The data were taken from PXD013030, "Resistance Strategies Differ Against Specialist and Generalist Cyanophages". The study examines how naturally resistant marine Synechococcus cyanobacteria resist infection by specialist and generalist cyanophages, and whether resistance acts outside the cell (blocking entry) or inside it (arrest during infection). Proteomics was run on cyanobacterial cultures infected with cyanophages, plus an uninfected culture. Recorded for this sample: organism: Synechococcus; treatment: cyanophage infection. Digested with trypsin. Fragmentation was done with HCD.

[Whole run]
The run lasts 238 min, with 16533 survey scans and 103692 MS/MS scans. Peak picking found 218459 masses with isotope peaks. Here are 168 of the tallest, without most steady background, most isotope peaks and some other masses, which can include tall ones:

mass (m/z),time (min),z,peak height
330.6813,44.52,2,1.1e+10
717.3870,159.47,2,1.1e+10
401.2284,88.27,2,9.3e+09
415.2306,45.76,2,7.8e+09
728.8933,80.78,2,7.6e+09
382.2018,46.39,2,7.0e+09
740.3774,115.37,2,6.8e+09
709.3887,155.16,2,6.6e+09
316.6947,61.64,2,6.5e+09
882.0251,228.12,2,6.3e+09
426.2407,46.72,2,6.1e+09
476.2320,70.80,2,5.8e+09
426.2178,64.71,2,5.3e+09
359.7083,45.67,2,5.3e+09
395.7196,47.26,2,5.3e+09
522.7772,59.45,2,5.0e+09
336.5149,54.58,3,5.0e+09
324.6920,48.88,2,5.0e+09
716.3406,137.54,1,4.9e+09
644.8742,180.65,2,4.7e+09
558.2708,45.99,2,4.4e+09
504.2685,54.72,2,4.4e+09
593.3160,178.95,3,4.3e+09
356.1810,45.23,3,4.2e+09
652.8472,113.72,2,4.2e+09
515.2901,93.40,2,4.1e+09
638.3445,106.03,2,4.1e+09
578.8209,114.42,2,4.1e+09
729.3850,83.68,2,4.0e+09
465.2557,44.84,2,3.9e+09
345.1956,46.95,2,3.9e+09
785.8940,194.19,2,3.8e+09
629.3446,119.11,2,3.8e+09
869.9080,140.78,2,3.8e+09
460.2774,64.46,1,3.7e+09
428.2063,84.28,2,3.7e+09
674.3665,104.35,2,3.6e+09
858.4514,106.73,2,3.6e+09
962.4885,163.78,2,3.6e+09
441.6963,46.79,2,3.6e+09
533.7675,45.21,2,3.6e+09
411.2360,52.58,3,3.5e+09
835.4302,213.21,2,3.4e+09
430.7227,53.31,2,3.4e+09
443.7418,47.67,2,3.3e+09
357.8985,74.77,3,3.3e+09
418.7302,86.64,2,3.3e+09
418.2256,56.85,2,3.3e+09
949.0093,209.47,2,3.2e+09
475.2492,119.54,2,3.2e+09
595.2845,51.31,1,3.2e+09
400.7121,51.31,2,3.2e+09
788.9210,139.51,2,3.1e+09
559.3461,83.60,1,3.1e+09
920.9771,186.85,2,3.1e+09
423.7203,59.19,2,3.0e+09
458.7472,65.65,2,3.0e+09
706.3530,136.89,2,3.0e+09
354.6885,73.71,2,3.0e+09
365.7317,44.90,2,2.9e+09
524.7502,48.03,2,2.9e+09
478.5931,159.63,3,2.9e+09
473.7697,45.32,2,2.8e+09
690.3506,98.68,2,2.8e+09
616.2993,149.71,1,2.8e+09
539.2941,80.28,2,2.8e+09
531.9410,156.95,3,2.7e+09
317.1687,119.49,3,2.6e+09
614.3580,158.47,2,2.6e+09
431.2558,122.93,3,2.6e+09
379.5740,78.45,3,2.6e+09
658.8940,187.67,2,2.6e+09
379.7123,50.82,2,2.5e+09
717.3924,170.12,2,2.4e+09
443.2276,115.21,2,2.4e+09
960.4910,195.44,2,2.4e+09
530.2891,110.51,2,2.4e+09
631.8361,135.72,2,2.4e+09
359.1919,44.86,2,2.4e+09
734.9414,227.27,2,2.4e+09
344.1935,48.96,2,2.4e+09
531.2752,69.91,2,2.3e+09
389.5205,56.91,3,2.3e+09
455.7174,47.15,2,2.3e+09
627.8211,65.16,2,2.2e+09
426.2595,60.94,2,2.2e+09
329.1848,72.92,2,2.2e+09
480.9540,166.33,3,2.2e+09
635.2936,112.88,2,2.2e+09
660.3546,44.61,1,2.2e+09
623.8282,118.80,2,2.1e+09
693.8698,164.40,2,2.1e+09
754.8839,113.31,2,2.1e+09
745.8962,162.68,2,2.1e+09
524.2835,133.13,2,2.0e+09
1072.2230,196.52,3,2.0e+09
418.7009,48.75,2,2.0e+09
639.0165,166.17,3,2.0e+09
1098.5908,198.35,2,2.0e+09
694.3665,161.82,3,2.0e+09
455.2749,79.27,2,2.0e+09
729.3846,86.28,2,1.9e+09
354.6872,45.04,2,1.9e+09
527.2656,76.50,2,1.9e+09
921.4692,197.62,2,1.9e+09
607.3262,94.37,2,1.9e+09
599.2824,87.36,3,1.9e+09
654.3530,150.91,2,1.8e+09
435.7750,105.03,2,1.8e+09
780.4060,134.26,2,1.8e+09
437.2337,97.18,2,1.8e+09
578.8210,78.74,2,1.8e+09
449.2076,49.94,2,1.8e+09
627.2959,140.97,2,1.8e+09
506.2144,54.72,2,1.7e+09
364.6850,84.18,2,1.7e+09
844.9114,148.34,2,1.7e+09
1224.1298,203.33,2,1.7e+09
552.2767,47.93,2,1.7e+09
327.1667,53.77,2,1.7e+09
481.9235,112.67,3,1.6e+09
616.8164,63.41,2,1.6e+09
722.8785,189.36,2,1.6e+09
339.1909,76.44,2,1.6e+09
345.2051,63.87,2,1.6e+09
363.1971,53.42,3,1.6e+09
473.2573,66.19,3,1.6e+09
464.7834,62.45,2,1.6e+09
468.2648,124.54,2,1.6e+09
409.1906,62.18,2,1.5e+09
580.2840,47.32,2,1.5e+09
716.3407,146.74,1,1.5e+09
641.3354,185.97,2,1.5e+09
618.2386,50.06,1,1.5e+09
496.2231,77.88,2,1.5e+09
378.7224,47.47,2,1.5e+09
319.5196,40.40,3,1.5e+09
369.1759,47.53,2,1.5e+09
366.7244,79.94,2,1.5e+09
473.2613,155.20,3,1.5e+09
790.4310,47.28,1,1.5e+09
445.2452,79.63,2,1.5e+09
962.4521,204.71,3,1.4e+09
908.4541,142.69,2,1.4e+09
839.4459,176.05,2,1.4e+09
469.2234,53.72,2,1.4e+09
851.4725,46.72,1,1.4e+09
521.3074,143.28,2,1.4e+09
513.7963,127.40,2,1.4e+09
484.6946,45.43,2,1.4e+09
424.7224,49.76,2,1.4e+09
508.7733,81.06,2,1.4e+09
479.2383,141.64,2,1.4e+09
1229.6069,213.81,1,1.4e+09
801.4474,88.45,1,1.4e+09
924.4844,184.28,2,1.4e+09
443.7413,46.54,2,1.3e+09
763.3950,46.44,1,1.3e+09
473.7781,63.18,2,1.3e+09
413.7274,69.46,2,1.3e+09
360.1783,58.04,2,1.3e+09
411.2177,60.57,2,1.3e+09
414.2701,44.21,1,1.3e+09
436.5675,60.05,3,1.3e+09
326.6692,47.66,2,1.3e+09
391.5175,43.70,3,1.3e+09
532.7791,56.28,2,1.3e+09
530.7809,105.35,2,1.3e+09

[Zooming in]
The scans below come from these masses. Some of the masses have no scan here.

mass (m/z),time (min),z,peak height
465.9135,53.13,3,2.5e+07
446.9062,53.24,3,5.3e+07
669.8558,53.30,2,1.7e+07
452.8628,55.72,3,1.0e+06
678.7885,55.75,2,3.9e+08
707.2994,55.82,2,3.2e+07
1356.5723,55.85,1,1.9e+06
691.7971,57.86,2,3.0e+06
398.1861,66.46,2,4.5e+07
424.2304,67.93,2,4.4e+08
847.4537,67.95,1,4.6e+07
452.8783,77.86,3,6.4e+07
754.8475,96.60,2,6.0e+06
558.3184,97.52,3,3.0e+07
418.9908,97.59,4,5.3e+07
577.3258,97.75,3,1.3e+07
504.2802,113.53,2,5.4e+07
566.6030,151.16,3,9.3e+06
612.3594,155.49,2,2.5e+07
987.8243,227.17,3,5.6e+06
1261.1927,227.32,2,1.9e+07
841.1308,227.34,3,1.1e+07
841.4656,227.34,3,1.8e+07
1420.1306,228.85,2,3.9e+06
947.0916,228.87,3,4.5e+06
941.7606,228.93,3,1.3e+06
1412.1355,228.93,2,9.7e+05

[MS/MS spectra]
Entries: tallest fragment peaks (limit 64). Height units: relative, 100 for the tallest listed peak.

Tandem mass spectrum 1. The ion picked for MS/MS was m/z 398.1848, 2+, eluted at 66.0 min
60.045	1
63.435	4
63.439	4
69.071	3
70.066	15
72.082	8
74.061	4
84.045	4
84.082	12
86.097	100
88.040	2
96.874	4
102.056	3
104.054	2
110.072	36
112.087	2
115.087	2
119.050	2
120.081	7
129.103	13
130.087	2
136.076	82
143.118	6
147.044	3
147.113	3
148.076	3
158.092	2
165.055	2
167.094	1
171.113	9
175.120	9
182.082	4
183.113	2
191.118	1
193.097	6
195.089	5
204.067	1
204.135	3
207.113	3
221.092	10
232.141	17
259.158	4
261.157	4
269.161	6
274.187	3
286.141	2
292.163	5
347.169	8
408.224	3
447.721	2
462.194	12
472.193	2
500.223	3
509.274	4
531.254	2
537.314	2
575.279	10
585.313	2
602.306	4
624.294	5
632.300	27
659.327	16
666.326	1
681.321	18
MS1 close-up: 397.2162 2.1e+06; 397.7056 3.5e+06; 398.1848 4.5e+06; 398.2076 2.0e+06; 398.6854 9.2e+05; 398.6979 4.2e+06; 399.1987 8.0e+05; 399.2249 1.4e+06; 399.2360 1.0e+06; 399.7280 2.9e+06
Peaks accounted for: 175.12 y1, 232.14 y2, 347.17 y3, 462.19 y4, 575.28 y5, 632.30 y6, 221.09 b2, 158.09 y1-NH3, 193.10 a2, 143.12 int GL-CO, 171.11 int GL, 286.14 int GLD, 86.10 immonium L/I, 88.04 immonium D, 112.09 immonium R-NH3, 136.08 immonium Y
Sequences that fit:
  YGLDDGR - 99%

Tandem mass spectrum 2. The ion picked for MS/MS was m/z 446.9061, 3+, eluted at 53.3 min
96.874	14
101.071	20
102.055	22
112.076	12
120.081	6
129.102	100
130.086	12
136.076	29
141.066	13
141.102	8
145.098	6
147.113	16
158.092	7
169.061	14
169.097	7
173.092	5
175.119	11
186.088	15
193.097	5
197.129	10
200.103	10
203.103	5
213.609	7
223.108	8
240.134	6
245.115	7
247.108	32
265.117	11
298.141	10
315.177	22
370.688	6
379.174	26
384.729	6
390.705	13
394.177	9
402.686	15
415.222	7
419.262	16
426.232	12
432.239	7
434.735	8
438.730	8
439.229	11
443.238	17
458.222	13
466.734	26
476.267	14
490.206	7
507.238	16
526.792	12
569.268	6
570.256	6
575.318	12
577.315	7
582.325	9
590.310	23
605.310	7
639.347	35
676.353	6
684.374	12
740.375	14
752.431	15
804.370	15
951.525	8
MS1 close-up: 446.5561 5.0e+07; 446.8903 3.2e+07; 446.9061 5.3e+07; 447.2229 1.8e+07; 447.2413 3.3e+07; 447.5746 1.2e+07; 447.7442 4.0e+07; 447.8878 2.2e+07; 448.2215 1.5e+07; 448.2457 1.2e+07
Peaks accounted for: 147.11 y1, 419.26 y4, 582.33 y5, 639.35 y6, 752.43 y7, 951.53 y9, 476.27 y9 2+, 526.79 y10 2+, 577.32 y11 2+, 186.09 b2, 129.10 y1-H2O, 130.09 y1-NH3, 432.24 y8-NH3 2+, 169.06 b2-NH3, 569.27 b6-H2O, 570.26 b6-NH3, 158.09 a2, 101.07 immonium Q, 136.08 immonium Y
Sequences that fit:
  ANTTAQIGYGSKK - 99%

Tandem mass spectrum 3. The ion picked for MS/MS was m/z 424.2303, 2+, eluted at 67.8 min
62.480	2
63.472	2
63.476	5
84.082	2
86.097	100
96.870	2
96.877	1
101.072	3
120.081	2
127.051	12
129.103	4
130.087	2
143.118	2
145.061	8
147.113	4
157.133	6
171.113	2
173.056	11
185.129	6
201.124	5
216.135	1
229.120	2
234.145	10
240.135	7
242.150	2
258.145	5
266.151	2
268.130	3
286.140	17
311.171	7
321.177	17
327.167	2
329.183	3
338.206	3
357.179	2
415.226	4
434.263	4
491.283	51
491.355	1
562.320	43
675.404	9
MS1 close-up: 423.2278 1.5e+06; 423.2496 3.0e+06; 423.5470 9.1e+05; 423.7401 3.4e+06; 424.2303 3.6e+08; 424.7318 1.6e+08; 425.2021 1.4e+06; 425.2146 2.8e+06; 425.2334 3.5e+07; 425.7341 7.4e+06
Peaks accounted for: 147.11 y1, 234.15 y2, 321.18 y3, 434.26 y4, 491.28 y5, 562.32 y6, 675.40 y7, 338.21 y7 2+, 173.06 b2, 286.14 b3, 357.18 b4, 129.10 y1-H2O, 130.09 y1-NH3, 216.14 y2-H2O, 268.13 b3-H2O, 145.06 a2, 258.15 a3, 329.18 a4, 415.23 precursor-H2O 2+, 143.12 int GI-CO, 157.13 int LA-CO, 171.11 int GI, 185.13 int LA, 201.12 int IS, 229.12 int DL, 242.15 int LAG, 84.08 immonium K-NH3, 86.10 immonium L/I
Sequences that fit:
  GDLAGISSK - 99%

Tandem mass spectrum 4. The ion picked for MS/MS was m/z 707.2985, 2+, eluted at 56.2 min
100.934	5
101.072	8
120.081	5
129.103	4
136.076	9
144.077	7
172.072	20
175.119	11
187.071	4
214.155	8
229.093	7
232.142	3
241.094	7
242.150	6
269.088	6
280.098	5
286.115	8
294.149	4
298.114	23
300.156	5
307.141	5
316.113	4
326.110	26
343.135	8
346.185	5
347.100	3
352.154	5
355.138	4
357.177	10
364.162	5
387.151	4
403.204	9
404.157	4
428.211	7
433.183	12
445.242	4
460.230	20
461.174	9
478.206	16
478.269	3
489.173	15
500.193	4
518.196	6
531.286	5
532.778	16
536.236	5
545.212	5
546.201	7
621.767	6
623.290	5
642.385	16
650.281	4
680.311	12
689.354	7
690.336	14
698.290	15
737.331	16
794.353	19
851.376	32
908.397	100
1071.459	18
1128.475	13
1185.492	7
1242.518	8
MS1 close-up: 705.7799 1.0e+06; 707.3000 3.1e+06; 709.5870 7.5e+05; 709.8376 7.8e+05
Peaks accounted for: 175.12 y1, 232.14 y2, 346.19 y4, 403.20 y5, 460.23 y6, 623.29 y7, 680.31 y8, 737.33 y9, 794.35 y10, 851.38 y11, 908.40 y12, 1071.46 y13, 536.24 y13 2+, 1128.48 y14, 1185.49 y15, 1242.52 y16, 621.77 y16 2+, 650.28 y17 2+, 172.07 b2, 229.09 b3, 286.12 b4, 343.14 b5, 545.21 b7-H2O, 144.08 a2, 698.29 precursor-H2O 2+, 136.08 immonium Y
Sequences that fit:
  (cam)-GGGGGYGGGGGYGGGGGR - 60%

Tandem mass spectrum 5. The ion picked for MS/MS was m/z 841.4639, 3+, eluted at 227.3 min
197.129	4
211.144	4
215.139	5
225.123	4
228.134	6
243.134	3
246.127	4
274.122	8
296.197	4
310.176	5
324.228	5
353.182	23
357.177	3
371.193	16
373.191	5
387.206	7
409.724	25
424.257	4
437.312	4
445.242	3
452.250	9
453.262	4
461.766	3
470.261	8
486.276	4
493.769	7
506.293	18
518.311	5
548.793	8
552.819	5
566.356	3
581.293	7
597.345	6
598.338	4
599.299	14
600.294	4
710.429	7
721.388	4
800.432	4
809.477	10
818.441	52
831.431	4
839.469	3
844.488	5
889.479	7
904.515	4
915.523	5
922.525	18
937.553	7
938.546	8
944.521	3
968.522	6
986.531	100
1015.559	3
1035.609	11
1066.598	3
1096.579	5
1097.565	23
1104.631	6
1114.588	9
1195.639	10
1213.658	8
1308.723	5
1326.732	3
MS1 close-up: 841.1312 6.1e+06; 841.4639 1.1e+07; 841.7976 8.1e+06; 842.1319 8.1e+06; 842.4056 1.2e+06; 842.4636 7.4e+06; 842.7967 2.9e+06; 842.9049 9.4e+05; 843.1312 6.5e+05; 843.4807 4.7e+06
Peaks accounted for: 310.18 y2, 506.29 y4, 721.39 y7, 818.44 y8, 409.72 y8 2+, 889.48 y9, 445.24 y9 2+, 986.53 y10, 493.77 y10 2+, 1114.59 y11, 1213.66 y12, 1326.73 y13, 800.43 y15 2+, 243.13 b2, 371.19 b3, 470.26 b4, 599.30 b5, 922.53 b8, 1035.61 b9, 1195.64 b10, 1308.72 b11, 968.52 y10-H2O, 1096.58 y11-H2O, 1097.57 y11-NH3, 548.79 y11-H2O 2+, 225.12 b2-H2O, 353.18 b3-H2O, 452.25 b4-H2O, 581.29 b5-H2O, 904.52 b8-H2O, 215.14 a2, 197.13 int PV, 211.14 int PL, 228.13 int QV, 246.13 int LC(cam)-CO, 274.12 int LC(cam), 324.23 int PLI, 357.18 int QVE, 373.19 int C(cam)LV, 387.21 int ILC(cam), 437.31 int PLIL, 486.28 int LC(cam)LV, 597.35 int PLILC(cam), 710.43 int PLILC(cam)L
Sequences that fit:
  ELQVEPLILC(cam)LVQPAPGGTPVYK picked at isotope +1 - 99%

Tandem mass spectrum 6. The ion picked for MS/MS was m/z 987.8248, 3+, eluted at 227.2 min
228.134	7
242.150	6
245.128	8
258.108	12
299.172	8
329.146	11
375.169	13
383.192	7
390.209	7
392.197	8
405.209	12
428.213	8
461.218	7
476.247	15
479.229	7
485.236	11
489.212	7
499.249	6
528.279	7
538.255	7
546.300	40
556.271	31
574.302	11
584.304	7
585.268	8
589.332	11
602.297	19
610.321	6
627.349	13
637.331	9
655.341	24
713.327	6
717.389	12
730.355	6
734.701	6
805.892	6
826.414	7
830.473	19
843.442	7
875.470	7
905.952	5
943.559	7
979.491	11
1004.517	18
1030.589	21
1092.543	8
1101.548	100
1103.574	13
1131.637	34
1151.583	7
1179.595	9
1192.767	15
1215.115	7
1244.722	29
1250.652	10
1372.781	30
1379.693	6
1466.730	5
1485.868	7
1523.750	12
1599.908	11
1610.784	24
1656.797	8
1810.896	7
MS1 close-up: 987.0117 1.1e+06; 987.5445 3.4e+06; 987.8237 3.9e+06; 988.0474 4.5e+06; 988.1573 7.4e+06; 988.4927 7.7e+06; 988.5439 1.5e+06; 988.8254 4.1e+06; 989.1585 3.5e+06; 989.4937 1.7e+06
Peaks accounted for: 390.21 y4, 546.30 y6, 1151.58 y11, 228.13 b2, 299.17 b3, 485.24 b5, 556.27 b6, 528.28 a6, 242.15 int IAG, 258.11 int AGE, 329.15 int AGEA, 392.20 int PFF, 479.23 int PFFS
Sequences that fit:
  (carb)-AIAGEAGVPFFSLSGSEFVEMFVGVGASR - 35%

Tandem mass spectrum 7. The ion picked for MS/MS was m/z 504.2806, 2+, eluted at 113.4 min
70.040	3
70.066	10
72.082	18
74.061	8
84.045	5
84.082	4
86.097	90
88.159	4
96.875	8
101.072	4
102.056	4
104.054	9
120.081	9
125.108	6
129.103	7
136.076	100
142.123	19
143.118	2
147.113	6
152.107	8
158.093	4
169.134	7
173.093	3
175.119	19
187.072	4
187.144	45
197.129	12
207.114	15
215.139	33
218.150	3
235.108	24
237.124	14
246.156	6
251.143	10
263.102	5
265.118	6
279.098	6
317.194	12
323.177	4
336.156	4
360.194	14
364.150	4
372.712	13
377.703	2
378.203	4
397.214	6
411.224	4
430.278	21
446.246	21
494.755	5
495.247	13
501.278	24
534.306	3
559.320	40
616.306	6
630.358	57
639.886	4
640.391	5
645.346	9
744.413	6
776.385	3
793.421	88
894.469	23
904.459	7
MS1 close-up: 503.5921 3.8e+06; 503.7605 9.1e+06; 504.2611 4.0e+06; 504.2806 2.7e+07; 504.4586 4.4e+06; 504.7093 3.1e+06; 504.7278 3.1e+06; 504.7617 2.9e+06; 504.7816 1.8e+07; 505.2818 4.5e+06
Peaks accounted for: 175.12 y1, 246.16 y2, 317.19 y3, 430.28 y4, 559.32 y5, 630.36 y6, 793.42 y7, 397.21 y7 2+, 894.47 y8, 215.14 b2, 378.20 b3, 158.09 y1-NH3, 197.13 b2-H2O, 360.19 b3-H2O, 187.14 a2, 207.11 int YA-CO, 235.11 int YA, 237.12 int TY-CO, 265.12 int TY, 336.16 int TYA, 364.15 int YAE, 74.06 immonium T, 84.05 immonium E-H2O, 86.10 immonium L/I, 102.06 immonium E, 136.08 immonium Y
Sequences that fit:
  LTYAELAAR - 99%

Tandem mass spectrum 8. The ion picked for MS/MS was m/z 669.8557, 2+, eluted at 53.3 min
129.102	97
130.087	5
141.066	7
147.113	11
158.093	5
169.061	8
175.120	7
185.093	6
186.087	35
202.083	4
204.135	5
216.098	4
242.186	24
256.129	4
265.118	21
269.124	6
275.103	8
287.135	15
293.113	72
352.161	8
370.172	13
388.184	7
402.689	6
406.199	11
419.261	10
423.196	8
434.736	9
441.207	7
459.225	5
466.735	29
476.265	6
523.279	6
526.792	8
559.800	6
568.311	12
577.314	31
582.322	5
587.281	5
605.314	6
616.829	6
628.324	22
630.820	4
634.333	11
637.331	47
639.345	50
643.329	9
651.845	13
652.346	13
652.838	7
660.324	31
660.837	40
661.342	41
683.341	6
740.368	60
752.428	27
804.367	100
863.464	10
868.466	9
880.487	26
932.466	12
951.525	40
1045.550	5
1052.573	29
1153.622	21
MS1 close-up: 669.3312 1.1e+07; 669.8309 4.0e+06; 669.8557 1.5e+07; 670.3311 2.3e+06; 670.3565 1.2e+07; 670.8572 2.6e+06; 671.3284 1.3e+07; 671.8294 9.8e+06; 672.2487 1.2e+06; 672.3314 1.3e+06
Same neutral mass as scan 2, at another charge and at about the same time. The peaks in common include scan 2's y4, y5, y6, y7, y9, y9 2+, y10 2+ and y11 2+.
Peaks accounted for: 147.11 y1, 419.26 y4, 582.32 y5, 639.35 y6, 752.43 y7, 880.49 y8, 951.53 y9, 476.27 y9 2+, 1052.57 y10, 526.79 y10 2+, 1153.62 y11, 577.31 y11 2+, 634.33 y12 2+, 186.09 b2, 287.14 b3, 388.18 b4, 459.23 b5, 587.28 b6, 129.10 y1-H2O, 130.09 y1-NH3, 863.46 y8-NH3, 568.31 y11-H2O 2+, 169.06 b2-NH3, 269.12 b3-H2O, 370.17 b4-H2O, 441.21 b5-H2O, 683.34 b7-NH3, 158.09 a2, 661.34 precursor-NH3 2+, 216.10 int NT
Sequences that fit:
  ANTTAQIGYGSKK - 99%
Apparently also in the isolation window: EYIKPAEQGM(ox)R, charge 2, m/z 669.33; its peaks: 175.12 y1, 293.11 b2, 406.20 b3, 804.37 y7, 932.47 y8, 1045.55 y9

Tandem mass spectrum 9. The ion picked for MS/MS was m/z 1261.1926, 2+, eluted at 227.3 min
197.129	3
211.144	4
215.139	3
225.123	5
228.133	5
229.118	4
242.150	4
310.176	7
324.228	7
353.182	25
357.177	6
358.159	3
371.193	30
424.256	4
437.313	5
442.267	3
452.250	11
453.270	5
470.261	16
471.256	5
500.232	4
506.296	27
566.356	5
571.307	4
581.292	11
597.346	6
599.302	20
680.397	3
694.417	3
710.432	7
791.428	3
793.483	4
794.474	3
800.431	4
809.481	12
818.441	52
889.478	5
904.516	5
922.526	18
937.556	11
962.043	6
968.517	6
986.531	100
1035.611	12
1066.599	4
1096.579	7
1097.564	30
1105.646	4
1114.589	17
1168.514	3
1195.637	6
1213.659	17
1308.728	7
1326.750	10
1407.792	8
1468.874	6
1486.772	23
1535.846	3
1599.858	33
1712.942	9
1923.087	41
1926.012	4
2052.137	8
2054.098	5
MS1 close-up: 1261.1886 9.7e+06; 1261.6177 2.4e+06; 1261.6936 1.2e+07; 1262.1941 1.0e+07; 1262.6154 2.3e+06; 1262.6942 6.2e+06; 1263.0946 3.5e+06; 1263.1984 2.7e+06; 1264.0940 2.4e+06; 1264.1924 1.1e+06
Peaks accounted for: 310.18 y2, 506.30 y4, 818.44 y8, 889.48 y9, 986.53 y10, 1114.59 y11, 1213.66 y12, 1326.75 y13, 1486.77 y14, 1599.86 y15, 800.43 y15 2+, 1712.94 y16, 1923.09 y18, 962.04 y18 2+, 2052.14 y19, 371.19 b3, 470.26 b4, 599.30 b5, 922.53 b8, 1035.61 b9, 1195.64 b10, 1308.73 b11, 1407.79 b12, 1535.85 b13, 968.52 y10-H2O, 1096.58 y11-H2O, 1097.56 y11-NH3, 225.12 b2-H2O, 353.18 b3-H2O, 452.25 b4-H2O, 581.29 b5-H2O, 791.43 b7-H2O, 904.52 b8-H2O, 215.14 a2, 442.27 a4, 571.31 a5, 197.13 int PV, 211.14 int PL, 228.13 int QV, 229.12 int VE, 242.15 int LQ, 324.23 int PLI, 357.18 int QVE, 437.31 int PLIL, 453.27 int EPLI, 597.35 int PLILC(cam), 710.43 int PLILC(cam)L
Sequences that fit:
  ELQVEPLILC(cam)LVQPAPGGTPVYK - 99%

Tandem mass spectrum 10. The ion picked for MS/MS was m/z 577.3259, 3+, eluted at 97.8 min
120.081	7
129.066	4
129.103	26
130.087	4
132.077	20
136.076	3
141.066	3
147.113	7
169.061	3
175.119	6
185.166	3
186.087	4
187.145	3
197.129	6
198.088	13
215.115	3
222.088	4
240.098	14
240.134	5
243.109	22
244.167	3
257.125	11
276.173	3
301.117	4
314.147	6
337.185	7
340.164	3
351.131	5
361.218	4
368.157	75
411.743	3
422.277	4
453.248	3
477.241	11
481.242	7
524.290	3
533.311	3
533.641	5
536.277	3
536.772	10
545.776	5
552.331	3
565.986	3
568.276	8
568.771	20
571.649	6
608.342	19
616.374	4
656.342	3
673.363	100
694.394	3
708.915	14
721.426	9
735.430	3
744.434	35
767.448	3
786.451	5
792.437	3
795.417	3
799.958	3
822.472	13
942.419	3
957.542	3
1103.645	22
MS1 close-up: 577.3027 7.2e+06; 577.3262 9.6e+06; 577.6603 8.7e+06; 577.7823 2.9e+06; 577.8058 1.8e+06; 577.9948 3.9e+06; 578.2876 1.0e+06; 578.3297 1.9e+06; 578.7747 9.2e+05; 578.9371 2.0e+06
Peaks accounted for: 147.11 y1, 422.28 y3, 608.34 y5, 721.43 y6, 361.22 y6 2+, 822.47 y7, 411.74 y7 2+, 1103.65 y10, 552.33 y10 2+, 616.37 y11 2+, 708.92 y13 2+, 744.43 y14 2+, 243.11 b2, 314.15 b3, 795.42 b8, 792.44 b15 2+, 129.10 y1-H2O, 130.09 y1-NH3, 533.31 y4-H2O, 735.43 y14-H2O 2+, 799.96 y15-NH3 2+, 215.12 a2, 571.65 precursor-NH3 3+, 257.13 int QAG, 120.08 immonium F
Sequences that fit:
  (cam)-GQAGQKPALTIGEFKK - 70%

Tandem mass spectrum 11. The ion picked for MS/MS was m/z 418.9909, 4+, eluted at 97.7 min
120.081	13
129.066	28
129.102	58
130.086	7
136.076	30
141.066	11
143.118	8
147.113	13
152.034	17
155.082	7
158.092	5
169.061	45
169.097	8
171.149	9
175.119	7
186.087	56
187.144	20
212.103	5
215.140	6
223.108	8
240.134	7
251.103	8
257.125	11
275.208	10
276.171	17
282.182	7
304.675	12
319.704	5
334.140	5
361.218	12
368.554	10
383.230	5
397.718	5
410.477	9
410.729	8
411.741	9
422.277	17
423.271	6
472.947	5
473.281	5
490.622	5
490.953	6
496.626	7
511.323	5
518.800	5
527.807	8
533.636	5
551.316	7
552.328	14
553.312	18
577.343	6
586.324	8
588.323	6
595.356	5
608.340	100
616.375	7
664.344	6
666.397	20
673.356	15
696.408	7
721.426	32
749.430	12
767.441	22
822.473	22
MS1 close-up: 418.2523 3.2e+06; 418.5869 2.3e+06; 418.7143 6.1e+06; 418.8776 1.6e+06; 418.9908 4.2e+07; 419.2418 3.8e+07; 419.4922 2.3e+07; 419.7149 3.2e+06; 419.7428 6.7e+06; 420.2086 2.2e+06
Peaks accounted for: 147.11 y1, 275.21 y2, 422.28 y3, 551.32 y4, 608.34 y5, 304.68 y5 2+, 721.43 y6, 361.22 y6 2+, 822.47 y7, 411.74 y7 2+, 552.33 y10 2+, 368.55 y10 3+, 616.38 y11 2+, 472.95 y13 3+, 496.63 y14 3+, 186.09 b2, 257.13 b3, 129.10 y1-H2O, 130.09 y1-NH3, 169.06 b2-NH3, 158.09 a2, 129.07 int AG, 169.10 int PA, 187.14 int LT-CO, 215.14 int LT, 276.17 int FK, 282.18 int PAL, 334.14 int GEF, 383.23 int PALT, 120.08 immonium F, 473.28 y13 3+ M+1
Sequences that fit:
  GQAGQKPALTIGEFKK - 99%

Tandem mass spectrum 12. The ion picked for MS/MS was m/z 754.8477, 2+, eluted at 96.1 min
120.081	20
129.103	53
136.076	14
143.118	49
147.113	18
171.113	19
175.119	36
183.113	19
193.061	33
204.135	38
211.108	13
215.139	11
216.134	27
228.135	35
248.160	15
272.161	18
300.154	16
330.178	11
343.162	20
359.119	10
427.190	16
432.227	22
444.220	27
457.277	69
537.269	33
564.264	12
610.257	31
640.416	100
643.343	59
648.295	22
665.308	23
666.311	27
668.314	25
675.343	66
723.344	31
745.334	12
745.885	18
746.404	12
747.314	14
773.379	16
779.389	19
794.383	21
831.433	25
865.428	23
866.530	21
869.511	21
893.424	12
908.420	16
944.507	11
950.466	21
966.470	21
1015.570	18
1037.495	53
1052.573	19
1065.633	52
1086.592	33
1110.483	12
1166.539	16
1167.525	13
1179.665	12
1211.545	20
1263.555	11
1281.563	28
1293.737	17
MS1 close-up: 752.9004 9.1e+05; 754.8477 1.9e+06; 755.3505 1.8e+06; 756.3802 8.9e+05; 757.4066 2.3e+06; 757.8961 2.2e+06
Peaks accounted for: 147.11 y1, 248.16 y2, 537.27 y4, 666.31 y5, 779.39 y6, 950.47 y8, 1037.50 y9, 1166.54 y10, 1281.56 y11, 228.14 b2, 343.16 b3, 129.10 y1-H2O, 432.23 y3-H2O, 648.30 y5-H2O, 1263.56 y11-H2O, 211.11 b2-NH3, 359.12 int NDE
Sequences that fit:
  LNDESGNLESW(ox)TK - 75%

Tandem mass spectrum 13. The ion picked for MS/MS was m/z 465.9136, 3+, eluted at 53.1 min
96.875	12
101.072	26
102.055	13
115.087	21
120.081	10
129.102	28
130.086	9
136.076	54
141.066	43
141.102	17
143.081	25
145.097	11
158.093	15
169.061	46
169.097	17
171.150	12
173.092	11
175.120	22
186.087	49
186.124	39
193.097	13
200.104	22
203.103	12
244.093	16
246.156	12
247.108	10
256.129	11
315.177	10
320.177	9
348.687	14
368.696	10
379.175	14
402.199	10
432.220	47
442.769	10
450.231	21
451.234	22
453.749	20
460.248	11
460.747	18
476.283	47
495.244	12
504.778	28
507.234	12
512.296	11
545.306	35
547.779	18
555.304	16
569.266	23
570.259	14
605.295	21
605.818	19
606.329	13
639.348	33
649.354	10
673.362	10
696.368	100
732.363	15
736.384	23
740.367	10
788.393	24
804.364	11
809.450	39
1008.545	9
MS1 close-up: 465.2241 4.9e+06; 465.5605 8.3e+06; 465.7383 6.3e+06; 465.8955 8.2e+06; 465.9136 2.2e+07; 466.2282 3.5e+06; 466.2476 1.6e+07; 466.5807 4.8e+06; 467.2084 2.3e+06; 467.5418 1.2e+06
Against scan 8, the neutral mass is about 57.02 Da heavier. The peaks in common include that scan's b2. Shifted by that mass: that scan's y4 to 476.28, y5 to 639.35, y6 to 696.37, y7 to 809.45, y9 to 1008.55.
Peaks accounted for: 476.28 y4, 639.35 y5, 320.18 y5 2+, 696.37 y6, 348.69 y6 2+, 809.45 y7, 1008.55 y9, 504.78 y9 2+, 555.30 y10 2+, 186.09 b2, 129.10 y1-H2O, 130.09 y1-NH3, 460.75 y8-NH3 2+, 169.06 b2-NH3, 569.27 b6-H2O, 158.09 a2, 145.10 int TA-CO, 173.09 int TA, 200.10 int AQ, 203.10 int TT, 402.20 int TTAQ, 101.07 immonium Q, 136.08 immonium Y
Sequences that fit:
  ANTTAQIGYGSK(cam)K - 70%

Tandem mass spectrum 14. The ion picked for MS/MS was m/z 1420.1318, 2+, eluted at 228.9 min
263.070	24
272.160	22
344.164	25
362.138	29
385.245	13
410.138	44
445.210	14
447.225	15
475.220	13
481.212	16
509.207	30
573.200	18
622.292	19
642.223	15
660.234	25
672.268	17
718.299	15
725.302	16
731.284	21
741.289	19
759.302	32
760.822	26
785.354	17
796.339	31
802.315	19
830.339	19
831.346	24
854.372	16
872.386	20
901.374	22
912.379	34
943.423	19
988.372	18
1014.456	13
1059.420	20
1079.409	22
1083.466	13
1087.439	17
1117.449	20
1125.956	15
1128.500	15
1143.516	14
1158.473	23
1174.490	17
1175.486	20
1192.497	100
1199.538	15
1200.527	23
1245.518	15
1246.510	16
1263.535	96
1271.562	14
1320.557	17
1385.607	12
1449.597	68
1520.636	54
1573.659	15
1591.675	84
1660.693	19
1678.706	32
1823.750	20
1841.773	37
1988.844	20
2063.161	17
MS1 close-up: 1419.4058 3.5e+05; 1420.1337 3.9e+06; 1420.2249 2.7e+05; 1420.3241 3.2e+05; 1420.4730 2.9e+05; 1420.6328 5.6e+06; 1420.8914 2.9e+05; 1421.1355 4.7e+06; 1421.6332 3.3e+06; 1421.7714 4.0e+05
Peaks accounted for: 344.16 b3, 445.21 b4, 1079.41 b10, 1192.50 b11, 1263.54 b12, 1320.56 b13, 1449.60 b14, 1520.64 b15, 1591.68 b16, 1678.71 b17, 1841.77 b18, 1988.84 b19, 272.16 y3-H2O, 901.37 b9-CH4SO, 1128.50 b11-CH4SO, 1174.49 b11-H2O, 1199.54 b12-CH4SO, 1245.52 b12-H2O, 1246.51 b12-NH3, 1385.61 b14-CH4SO, 1573.66 b16-H2O, 1660.69 b17-H2O, 1823.75 b18-H2O, 263.07 int DM(ox), 362.14 int DM(ox)V, 385.25 int ISAI, 410.14 int FDM(ox), 447.23 int M(ox)VIS, 475.22 int DM(ox)VI, 509.21 int FDM(ox)V, 573.20 int YFDM(ox), 1175.49 b11-H2O M+1
Sequences that fit:
  M(ox)PVTTGDC(cam)SNIAGEAASYFDM(ox)VISAIS - 95%

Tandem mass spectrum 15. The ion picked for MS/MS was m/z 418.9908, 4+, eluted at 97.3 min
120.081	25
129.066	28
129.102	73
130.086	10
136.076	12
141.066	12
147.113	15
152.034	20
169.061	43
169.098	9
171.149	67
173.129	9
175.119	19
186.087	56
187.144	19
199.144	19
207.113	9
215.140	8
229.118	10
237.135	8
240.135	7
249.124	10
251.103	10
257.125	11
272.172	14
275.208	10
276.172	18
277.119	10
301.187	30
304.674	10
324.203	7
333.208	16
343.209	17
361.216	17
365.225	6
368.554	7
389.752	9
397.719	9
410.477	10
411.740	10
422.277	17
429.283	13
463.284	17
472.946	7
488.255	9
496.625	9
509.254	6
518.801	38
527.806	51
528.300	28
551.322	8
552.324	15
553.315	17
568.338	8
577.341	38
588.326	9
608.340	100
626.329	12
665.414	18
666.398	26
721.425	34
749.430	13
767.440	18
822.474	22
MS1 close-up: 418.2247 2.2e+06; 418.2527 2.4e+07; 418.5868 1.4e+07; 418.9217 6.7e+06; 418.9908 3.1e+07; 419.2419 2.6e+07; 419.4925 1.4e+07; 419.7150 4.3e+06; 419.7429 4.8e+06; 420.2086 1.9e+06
The same precursor as scan 11 and at about the same time. Recurring here: that scan's y6, y6 2+, y7, y7 2+, y10 2+, y10 3+, y13 3+ and y14 3+.
Peaks accounted for: 147.11 y1, 275.21 y2, 422.28 y3, 551.32 y4, 608.34 y5, 304.67 y5 2+, 721.43 y6, 361.22 y6 2+, 822.47 y7, 411.74 y7 2+, 552.32 y10 2+, 368.55 y10 3+, 472.95 y13 3+, 496.63 y14 3+, 186.09 b2, 257.13 b3, 129.10 y1-H2O, 130.09 y1-NH3, 169.06 b2-NH3, 120.08 immonium F
Sequences that fit:
  GQAGQKPALTIGEFKK - 99%

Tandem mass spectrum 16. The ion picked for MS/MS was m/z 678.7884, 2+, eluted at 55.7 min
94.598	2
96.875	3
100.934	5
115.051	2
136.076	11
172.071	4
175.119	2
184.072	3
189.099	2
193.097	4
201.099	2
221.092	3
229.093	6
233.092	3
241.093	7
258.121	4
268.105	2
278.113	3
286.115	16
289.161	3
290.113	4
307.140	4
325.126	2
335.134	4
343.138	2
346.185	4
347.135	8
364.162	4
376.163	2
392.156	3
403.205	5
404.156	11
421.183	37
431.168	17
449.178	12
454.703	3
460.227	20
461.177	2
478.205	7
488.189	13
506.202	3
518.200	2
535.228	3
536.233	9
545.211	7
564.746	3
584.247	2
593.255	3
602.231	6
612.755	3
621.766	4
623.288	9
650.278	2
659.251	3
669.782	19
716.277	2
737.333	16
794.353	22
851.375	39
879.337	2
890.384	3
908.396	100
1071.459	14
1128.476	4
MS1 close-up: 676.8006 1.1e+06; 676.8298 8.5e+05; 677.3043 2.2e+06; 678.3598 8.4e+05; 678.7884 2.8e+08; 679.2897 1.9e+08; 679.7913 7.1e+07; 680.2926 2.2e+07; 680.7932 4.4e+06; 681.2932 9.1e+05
Peaks accounted for: 175.12 y1, 289.16 y3, 346.19 y4, 403.21 y5, 460.23 y6, 623.29 y7, 737.33 y9, 794.35 y10, 851.38 y11, 908.40 y12, 454.70 y12 2+, 1071.46 y13, 536.23 y13 2+, 1128.48 y14, 564.75 y14 2+, 593.26 y15 2+, 621.77 y16 2+, 650.28 y17 2+, 115.05 b2, 172.07 b3, 229.09 b4, 286.12 b5, 449.18 b6, 506.20 b7, 268.11 b5-H2O, 431.17 b6-H2O, 488.19 b7-H2O, 545.21 b8-H2O, 602.23 b9-H2O, 659.25 b10-H2O, 716.28 b11-H2O, 879.34 b12-H2O, 201.10 a4, 258.12 a5, 421.18 a6, 478.21 a7, 669.78 precursor-H2O 2+, 193.10 int GY-CO, 221.09 int GY, 278.11 int GGY, 335.13 int GGGY, 136.08 immonium Y
Sequences that fit:
  GGGGGYGGGGGYGGGGGR - 99%

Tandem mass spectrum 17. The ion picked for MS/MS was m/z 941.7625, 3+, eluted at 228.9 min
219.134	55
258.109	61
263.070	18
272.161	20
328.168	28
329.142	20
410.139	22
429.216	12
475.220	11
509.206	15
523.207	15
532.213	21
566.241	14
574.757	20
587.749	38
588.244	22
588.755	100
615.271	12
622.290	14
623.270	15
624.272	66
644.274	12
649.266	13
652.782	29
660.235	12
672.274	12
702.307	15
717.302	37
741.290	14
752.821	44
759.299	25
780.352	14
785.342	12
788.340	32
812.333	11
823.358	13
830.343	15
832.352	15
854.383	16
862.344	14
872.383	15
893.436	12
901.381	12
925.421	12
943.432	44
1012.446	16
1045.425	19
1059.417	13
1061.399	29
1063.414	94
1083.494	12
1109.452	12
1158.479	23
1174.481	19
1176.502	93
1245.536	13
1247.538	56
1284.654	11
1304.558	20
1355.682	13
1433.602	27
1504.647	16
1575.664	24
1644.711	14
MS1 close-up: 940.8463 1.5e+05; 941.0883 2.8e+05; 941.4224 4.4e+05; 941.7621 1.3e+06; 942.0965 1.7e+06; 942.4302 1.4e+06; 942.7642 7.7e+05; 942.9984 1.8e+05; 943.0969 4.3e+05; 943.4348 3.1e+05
Against scan 14, the neutral mass is about 15.98 Da lighter. Moved by the same mass: that scan's b4 to 429.22, b10 to 1063.41, b11 to 1176.50, b12 to 1247.54, b13 to 1304.56.
Peaks accounted for: 219.13 y2, 328.17 b3, 429.22 b4, 702.31 b7, 862.34 b8, 1063.41 b10, 1176.50 b11, 1247.54 b12, 1304.56 b13, 1433.60 b14, 1504.65 b15, 1575.66 b16, 272.16 y3-H2O, 1158.48 b11-H2O, 258.11 int AGE, 329.14 int AGEA, 410.14 int FDM(ox), 475.22 int DM(ox)VI, 509.21 int FDM(ox)V
Sequences that fit:
  MPVTTGDC(cam)SNIAGEAASYFDM(ox)VISAIS - 85%
  PMVTTGDC(cam)SNIAGEAASYFDM(ox)VISAIS - 5%
The peaks leave doubt about the order of one residue pair.

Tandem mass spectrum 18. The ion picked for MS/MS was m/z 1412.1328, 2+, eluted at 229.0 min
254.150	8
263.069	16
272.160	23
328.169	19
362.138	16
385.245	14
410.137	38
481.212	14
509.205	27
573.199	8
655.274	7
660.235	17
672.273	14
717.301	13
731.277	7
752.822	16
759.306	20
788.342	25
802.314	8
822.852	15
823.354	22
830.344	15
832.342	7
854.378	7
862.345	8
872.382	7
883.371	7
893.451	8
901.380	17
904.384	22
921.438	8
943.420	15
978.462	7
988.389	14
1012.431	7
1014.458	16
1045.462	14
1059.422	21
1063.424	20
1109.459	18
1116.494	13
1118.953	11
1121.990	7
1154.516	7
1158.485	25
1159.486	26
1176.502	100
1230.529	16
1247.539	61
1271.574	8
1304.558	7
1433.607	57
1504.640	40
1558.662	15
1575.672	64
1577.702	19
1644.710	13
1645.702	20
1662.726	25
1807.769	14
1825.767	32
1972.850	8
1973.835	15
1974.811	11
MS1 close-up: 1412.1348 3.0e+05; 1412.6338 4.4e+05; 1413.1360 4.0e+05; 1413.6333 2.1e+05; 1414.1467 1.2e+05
Same neutral mass as scan 17, at another charge and at about the same time. The peaks in common include that scan's b8, b10, b11, b12, b13, b14, b15 and b16.
Peaks accounted for: 328.17 b3, 862.35 b8, 1063.42 b10, 1176.50 b11, 1247.54 b12, 1304.56 b13, 1433.61 b14, 1504.64 b15, 1575.67 b16, 1662.73 b17, 1825.77 b18, 1972.85 b19, 272.16 y3-H2O, 1158.49 b11-H2O, 1159.49 b11-NH3, 1230.53 b12-NH3, 1558.66 b16-NH3, 1644.71 b17-H2O, 1645.70 b17-NH3, 1807.77 b18-H2O, 263.07 int DM(ox), 362.14 int DM(ox)V, 385.25 int ISAI, 410.14 int FDM(ox), 509.21 int FDM(ox)V, 573.20 int YFDM(ox)
Sequences that fit:
  MPVTTGDC(cam)SNIAGEAASYFDM(ox)VISAIS - 60%
  PMVTTGDC(cam)SNIAGEAASYFDM(ox)VISAIS - 30%
The peaks leave doubt about the order of one residue pair.

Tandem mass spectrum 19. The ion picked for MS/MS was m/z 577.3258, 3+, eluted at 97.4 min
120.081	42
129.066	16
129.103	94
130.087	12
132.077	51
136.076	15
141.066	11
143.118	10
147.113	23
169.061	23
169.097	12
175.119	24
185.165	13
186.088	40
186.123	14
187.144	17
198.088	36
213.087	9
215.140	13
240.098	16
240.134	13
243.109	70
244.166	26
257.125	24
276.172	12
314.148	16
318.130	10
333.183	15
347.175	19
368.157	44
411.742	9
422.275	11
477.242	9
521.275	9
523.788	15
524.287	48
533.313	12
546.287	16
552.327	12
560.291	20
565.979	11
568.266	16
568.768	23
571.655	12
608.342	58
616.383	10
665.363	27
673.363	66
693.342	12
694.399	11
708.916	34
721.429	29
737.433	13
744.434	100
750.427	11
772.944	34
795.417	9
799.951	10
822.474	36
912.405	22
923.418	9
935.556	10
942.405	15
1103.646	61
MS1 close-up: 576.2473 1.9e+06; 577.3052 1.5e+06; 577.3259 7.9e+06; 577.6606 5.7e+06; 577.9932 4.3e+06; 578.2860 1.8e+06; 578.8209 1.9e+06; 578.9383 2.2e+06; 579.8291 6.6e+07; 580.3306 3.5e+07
Against scan 11, the neutral mass is about 57.02 Da heavier. Recurring here: that scan's b3, y1, y3, y5, y6, y7, y7 2+ and y10 2+.
Peaks accounted for: 147.11 y1, 422.28 y3, 608.34 y5, 721.43 y6, 822.47 y7, 411.74 y7 2+, 935.56 y8, 1103.65 y10, 552.33 y10 2+, 708.92 y12 2+, 737.43 y13 2+, 772.94 y14 2+, 186.09 b2, 257.13 b3, 314.15 b4, 795.42 b8, 129.10 y1-H2O, 130.09 y1-NH3, 533.31 y4-H2O, 169.06 b2-NH3, 240.10 b3-NH3, 571.66 precursor-NH3 3+, 120.08 immonium F
Sequences that fit:
  GQAGQK(cam)PALTIGEFKK - 70%

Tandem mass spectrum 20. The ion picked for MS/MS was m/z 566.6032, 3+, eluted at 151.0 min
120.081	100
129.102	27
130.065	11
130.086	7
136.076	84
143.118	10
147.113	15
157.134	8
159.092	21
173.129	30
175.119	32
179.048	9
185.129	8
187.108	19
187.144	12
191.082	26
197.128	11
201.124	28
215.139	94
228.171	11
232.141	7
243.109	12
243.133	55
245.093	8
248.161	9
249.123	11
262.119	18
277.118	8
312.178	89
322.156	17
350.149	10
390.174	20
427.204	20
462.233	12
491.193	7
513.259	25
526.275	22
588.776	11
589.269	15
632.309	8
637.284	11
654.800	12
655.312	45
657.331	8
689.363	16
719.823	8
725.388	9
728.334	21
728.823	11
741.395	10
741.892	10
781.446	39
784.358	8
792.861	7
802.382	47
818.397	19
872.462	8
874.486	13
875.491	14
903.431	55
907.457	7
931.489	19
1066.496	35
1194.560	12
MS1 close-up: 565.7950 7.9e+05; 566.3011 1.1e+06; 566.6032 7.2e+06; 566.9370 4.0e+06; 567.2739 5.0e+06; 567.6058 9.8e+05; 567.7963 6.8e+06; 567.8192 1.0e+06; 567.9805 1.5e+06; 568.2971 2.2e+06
Peaks accounted for: 175.12 y1, 312.18 y2, 427.20 y3, 526.28 y4, 655.31 y5, 802.38 y6, 903.43 y7, 1066.50 y8, 1194.56 y9, 654.80 y10 2+, 728.33 y11 2+, 792.86 y12 2+, 243.13 b2, 632.31 b5, 588.78 y9-H2O 2+, 589.27 y9-NH3 2+, 719.82 y11-NH3 2+, 215.14 a2, 243.11 int NQ, 249.12 int TF, 262.12 int FN, 277.12 int EF, 390.17 int FNQ, 120.08 immonium F, 136.08 immonium Y
Sequences that fit:
  LEFNQYTFEVDHR - 99%

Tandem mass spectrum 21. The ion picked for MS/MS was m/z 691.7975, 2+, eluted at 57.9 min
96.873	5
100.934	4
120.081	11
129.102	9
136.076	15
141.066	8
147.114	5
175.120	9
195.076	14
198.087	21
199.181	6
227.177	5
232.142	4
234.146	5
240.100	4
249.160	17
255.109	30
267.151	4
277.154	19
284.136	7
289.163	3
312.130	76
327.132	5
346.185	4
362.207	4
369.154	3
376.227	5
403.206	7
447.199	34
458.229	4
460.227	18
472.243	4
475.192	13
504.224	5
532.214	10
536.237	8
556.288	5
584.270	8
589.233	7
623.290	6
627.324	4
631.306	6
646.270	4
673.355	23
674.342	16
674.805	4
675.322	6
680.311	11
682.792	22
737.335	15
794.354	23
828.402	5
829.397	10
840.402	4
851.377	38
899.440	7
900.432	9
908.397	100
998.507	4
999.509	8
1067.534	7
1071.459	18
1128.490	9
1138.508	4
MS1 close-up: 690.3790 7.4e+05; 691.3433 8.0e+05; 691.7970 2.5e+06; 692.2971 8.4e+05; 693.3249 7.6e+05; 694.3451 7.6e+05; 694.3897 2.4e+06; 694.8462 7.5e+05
Relative to scan 16, the neutral mass is about 26.02 Da heavier. The peaks in common include scan 16's y7, y9, y10, y11, y12, y13, y13 2+ and y14. Shifted by that mass: scan 16's b2 to 141.07, b3 to 198.09, b4 to 255.11, b5 to 312.13, b6 to 475.19.
Peaks accounted for: 175.12 y1, 232.14 y2, 289.16 y3, 346.19 y4, 403.21 y5, 460.23 y6, 623.29 y7, 680.31 y8, 737.34 y9, 794.35 y10, 851.38 y11, 908.40 y12, 1071.46 y13, 536.24 y13 2+, 1128.49 y14, 141.07 b2, 198.09 b3, 255.11 b4, 312.13 b5, 475.19 b6, 532.21 b7, 589.23 b8, 284.14 a5, 447.20 a6, 504.22 a7, 682.79 precursor-H2O 2+, 136.08 immonium Y
Sequences that fit:
  (+26)-GGGGGYGGGGGYGGGGGR - 90%

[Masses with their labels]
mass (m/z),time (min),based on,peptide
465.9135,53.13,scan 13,ANTTAQIGYGSK(cam)K (uncertain)
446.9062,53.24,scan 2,ANTTAQIGYGSKK
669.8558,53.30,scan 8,ANTTAQIGYGSKK
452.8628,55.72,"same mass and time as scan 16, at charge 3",GGGGGYGGGGGYGGGGGR
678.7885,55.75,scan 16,GGGGGYGGGGGYGGGGGR
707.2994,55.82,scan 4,(cam)-GGGGGYGGGGGYGGGGGR (uncertain)
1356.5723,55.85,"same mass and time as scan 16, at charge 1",GGGGGYGGGGGYGGGGGR
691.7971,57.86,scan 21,(+26)-GGGGGYGGGGGYGGGGGR
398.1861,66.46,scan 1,YGLDDGR
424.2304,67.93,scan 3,GDLAGISSK
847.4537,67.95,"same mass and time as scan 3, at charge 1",GDLAGISSK
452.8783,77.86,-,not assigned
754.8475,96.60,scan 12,LNDESGNLESW(ox)TK (uncertain)
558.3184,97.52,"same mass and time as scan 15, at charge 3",GQAGQKPALTIGEFKK
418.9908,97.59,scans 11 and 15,GQAGQKPALTIGEFKK
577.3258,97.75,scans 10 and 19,(cam)-GQAGQKPALTIGEFKK (uncertain)
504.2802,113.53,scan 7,LTYAELAAR
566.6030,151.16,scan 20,LEFNQYTFEVDHR
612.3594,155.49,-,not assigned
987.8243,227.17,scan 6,(carb)-AIAGEAGVPFFSLSGSEFVEMFVGVGASR (only a guess)
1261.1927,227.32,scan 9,ELQVEPLILC(cam)LVQPAPGGTPVYK
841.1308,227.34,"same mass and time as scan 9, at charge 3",ELQVEPLILC(cam)LVQPAPGGTPVYK
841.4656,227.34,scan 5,ELQVEPLILC(cam)LVQPAPGGTPVYK picked at isotope +1
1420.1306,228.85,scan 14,M(ox)PVTTGDC(cam)SNIAGEAASYFDM(ox)VISAIS
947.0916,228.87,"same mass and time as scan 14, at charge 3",M(ox)PVTTGDC(cam)SNIAGEAASYFDM(ox)VISAIS
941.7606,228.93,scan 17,MPVTTGDC(cam)SNIAGEAASYFDM(ox)VISAIS
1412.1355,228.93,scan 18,MPVTTGDC(cam)SNIAGEAASYFDM(ox)VISAIS (uncertain)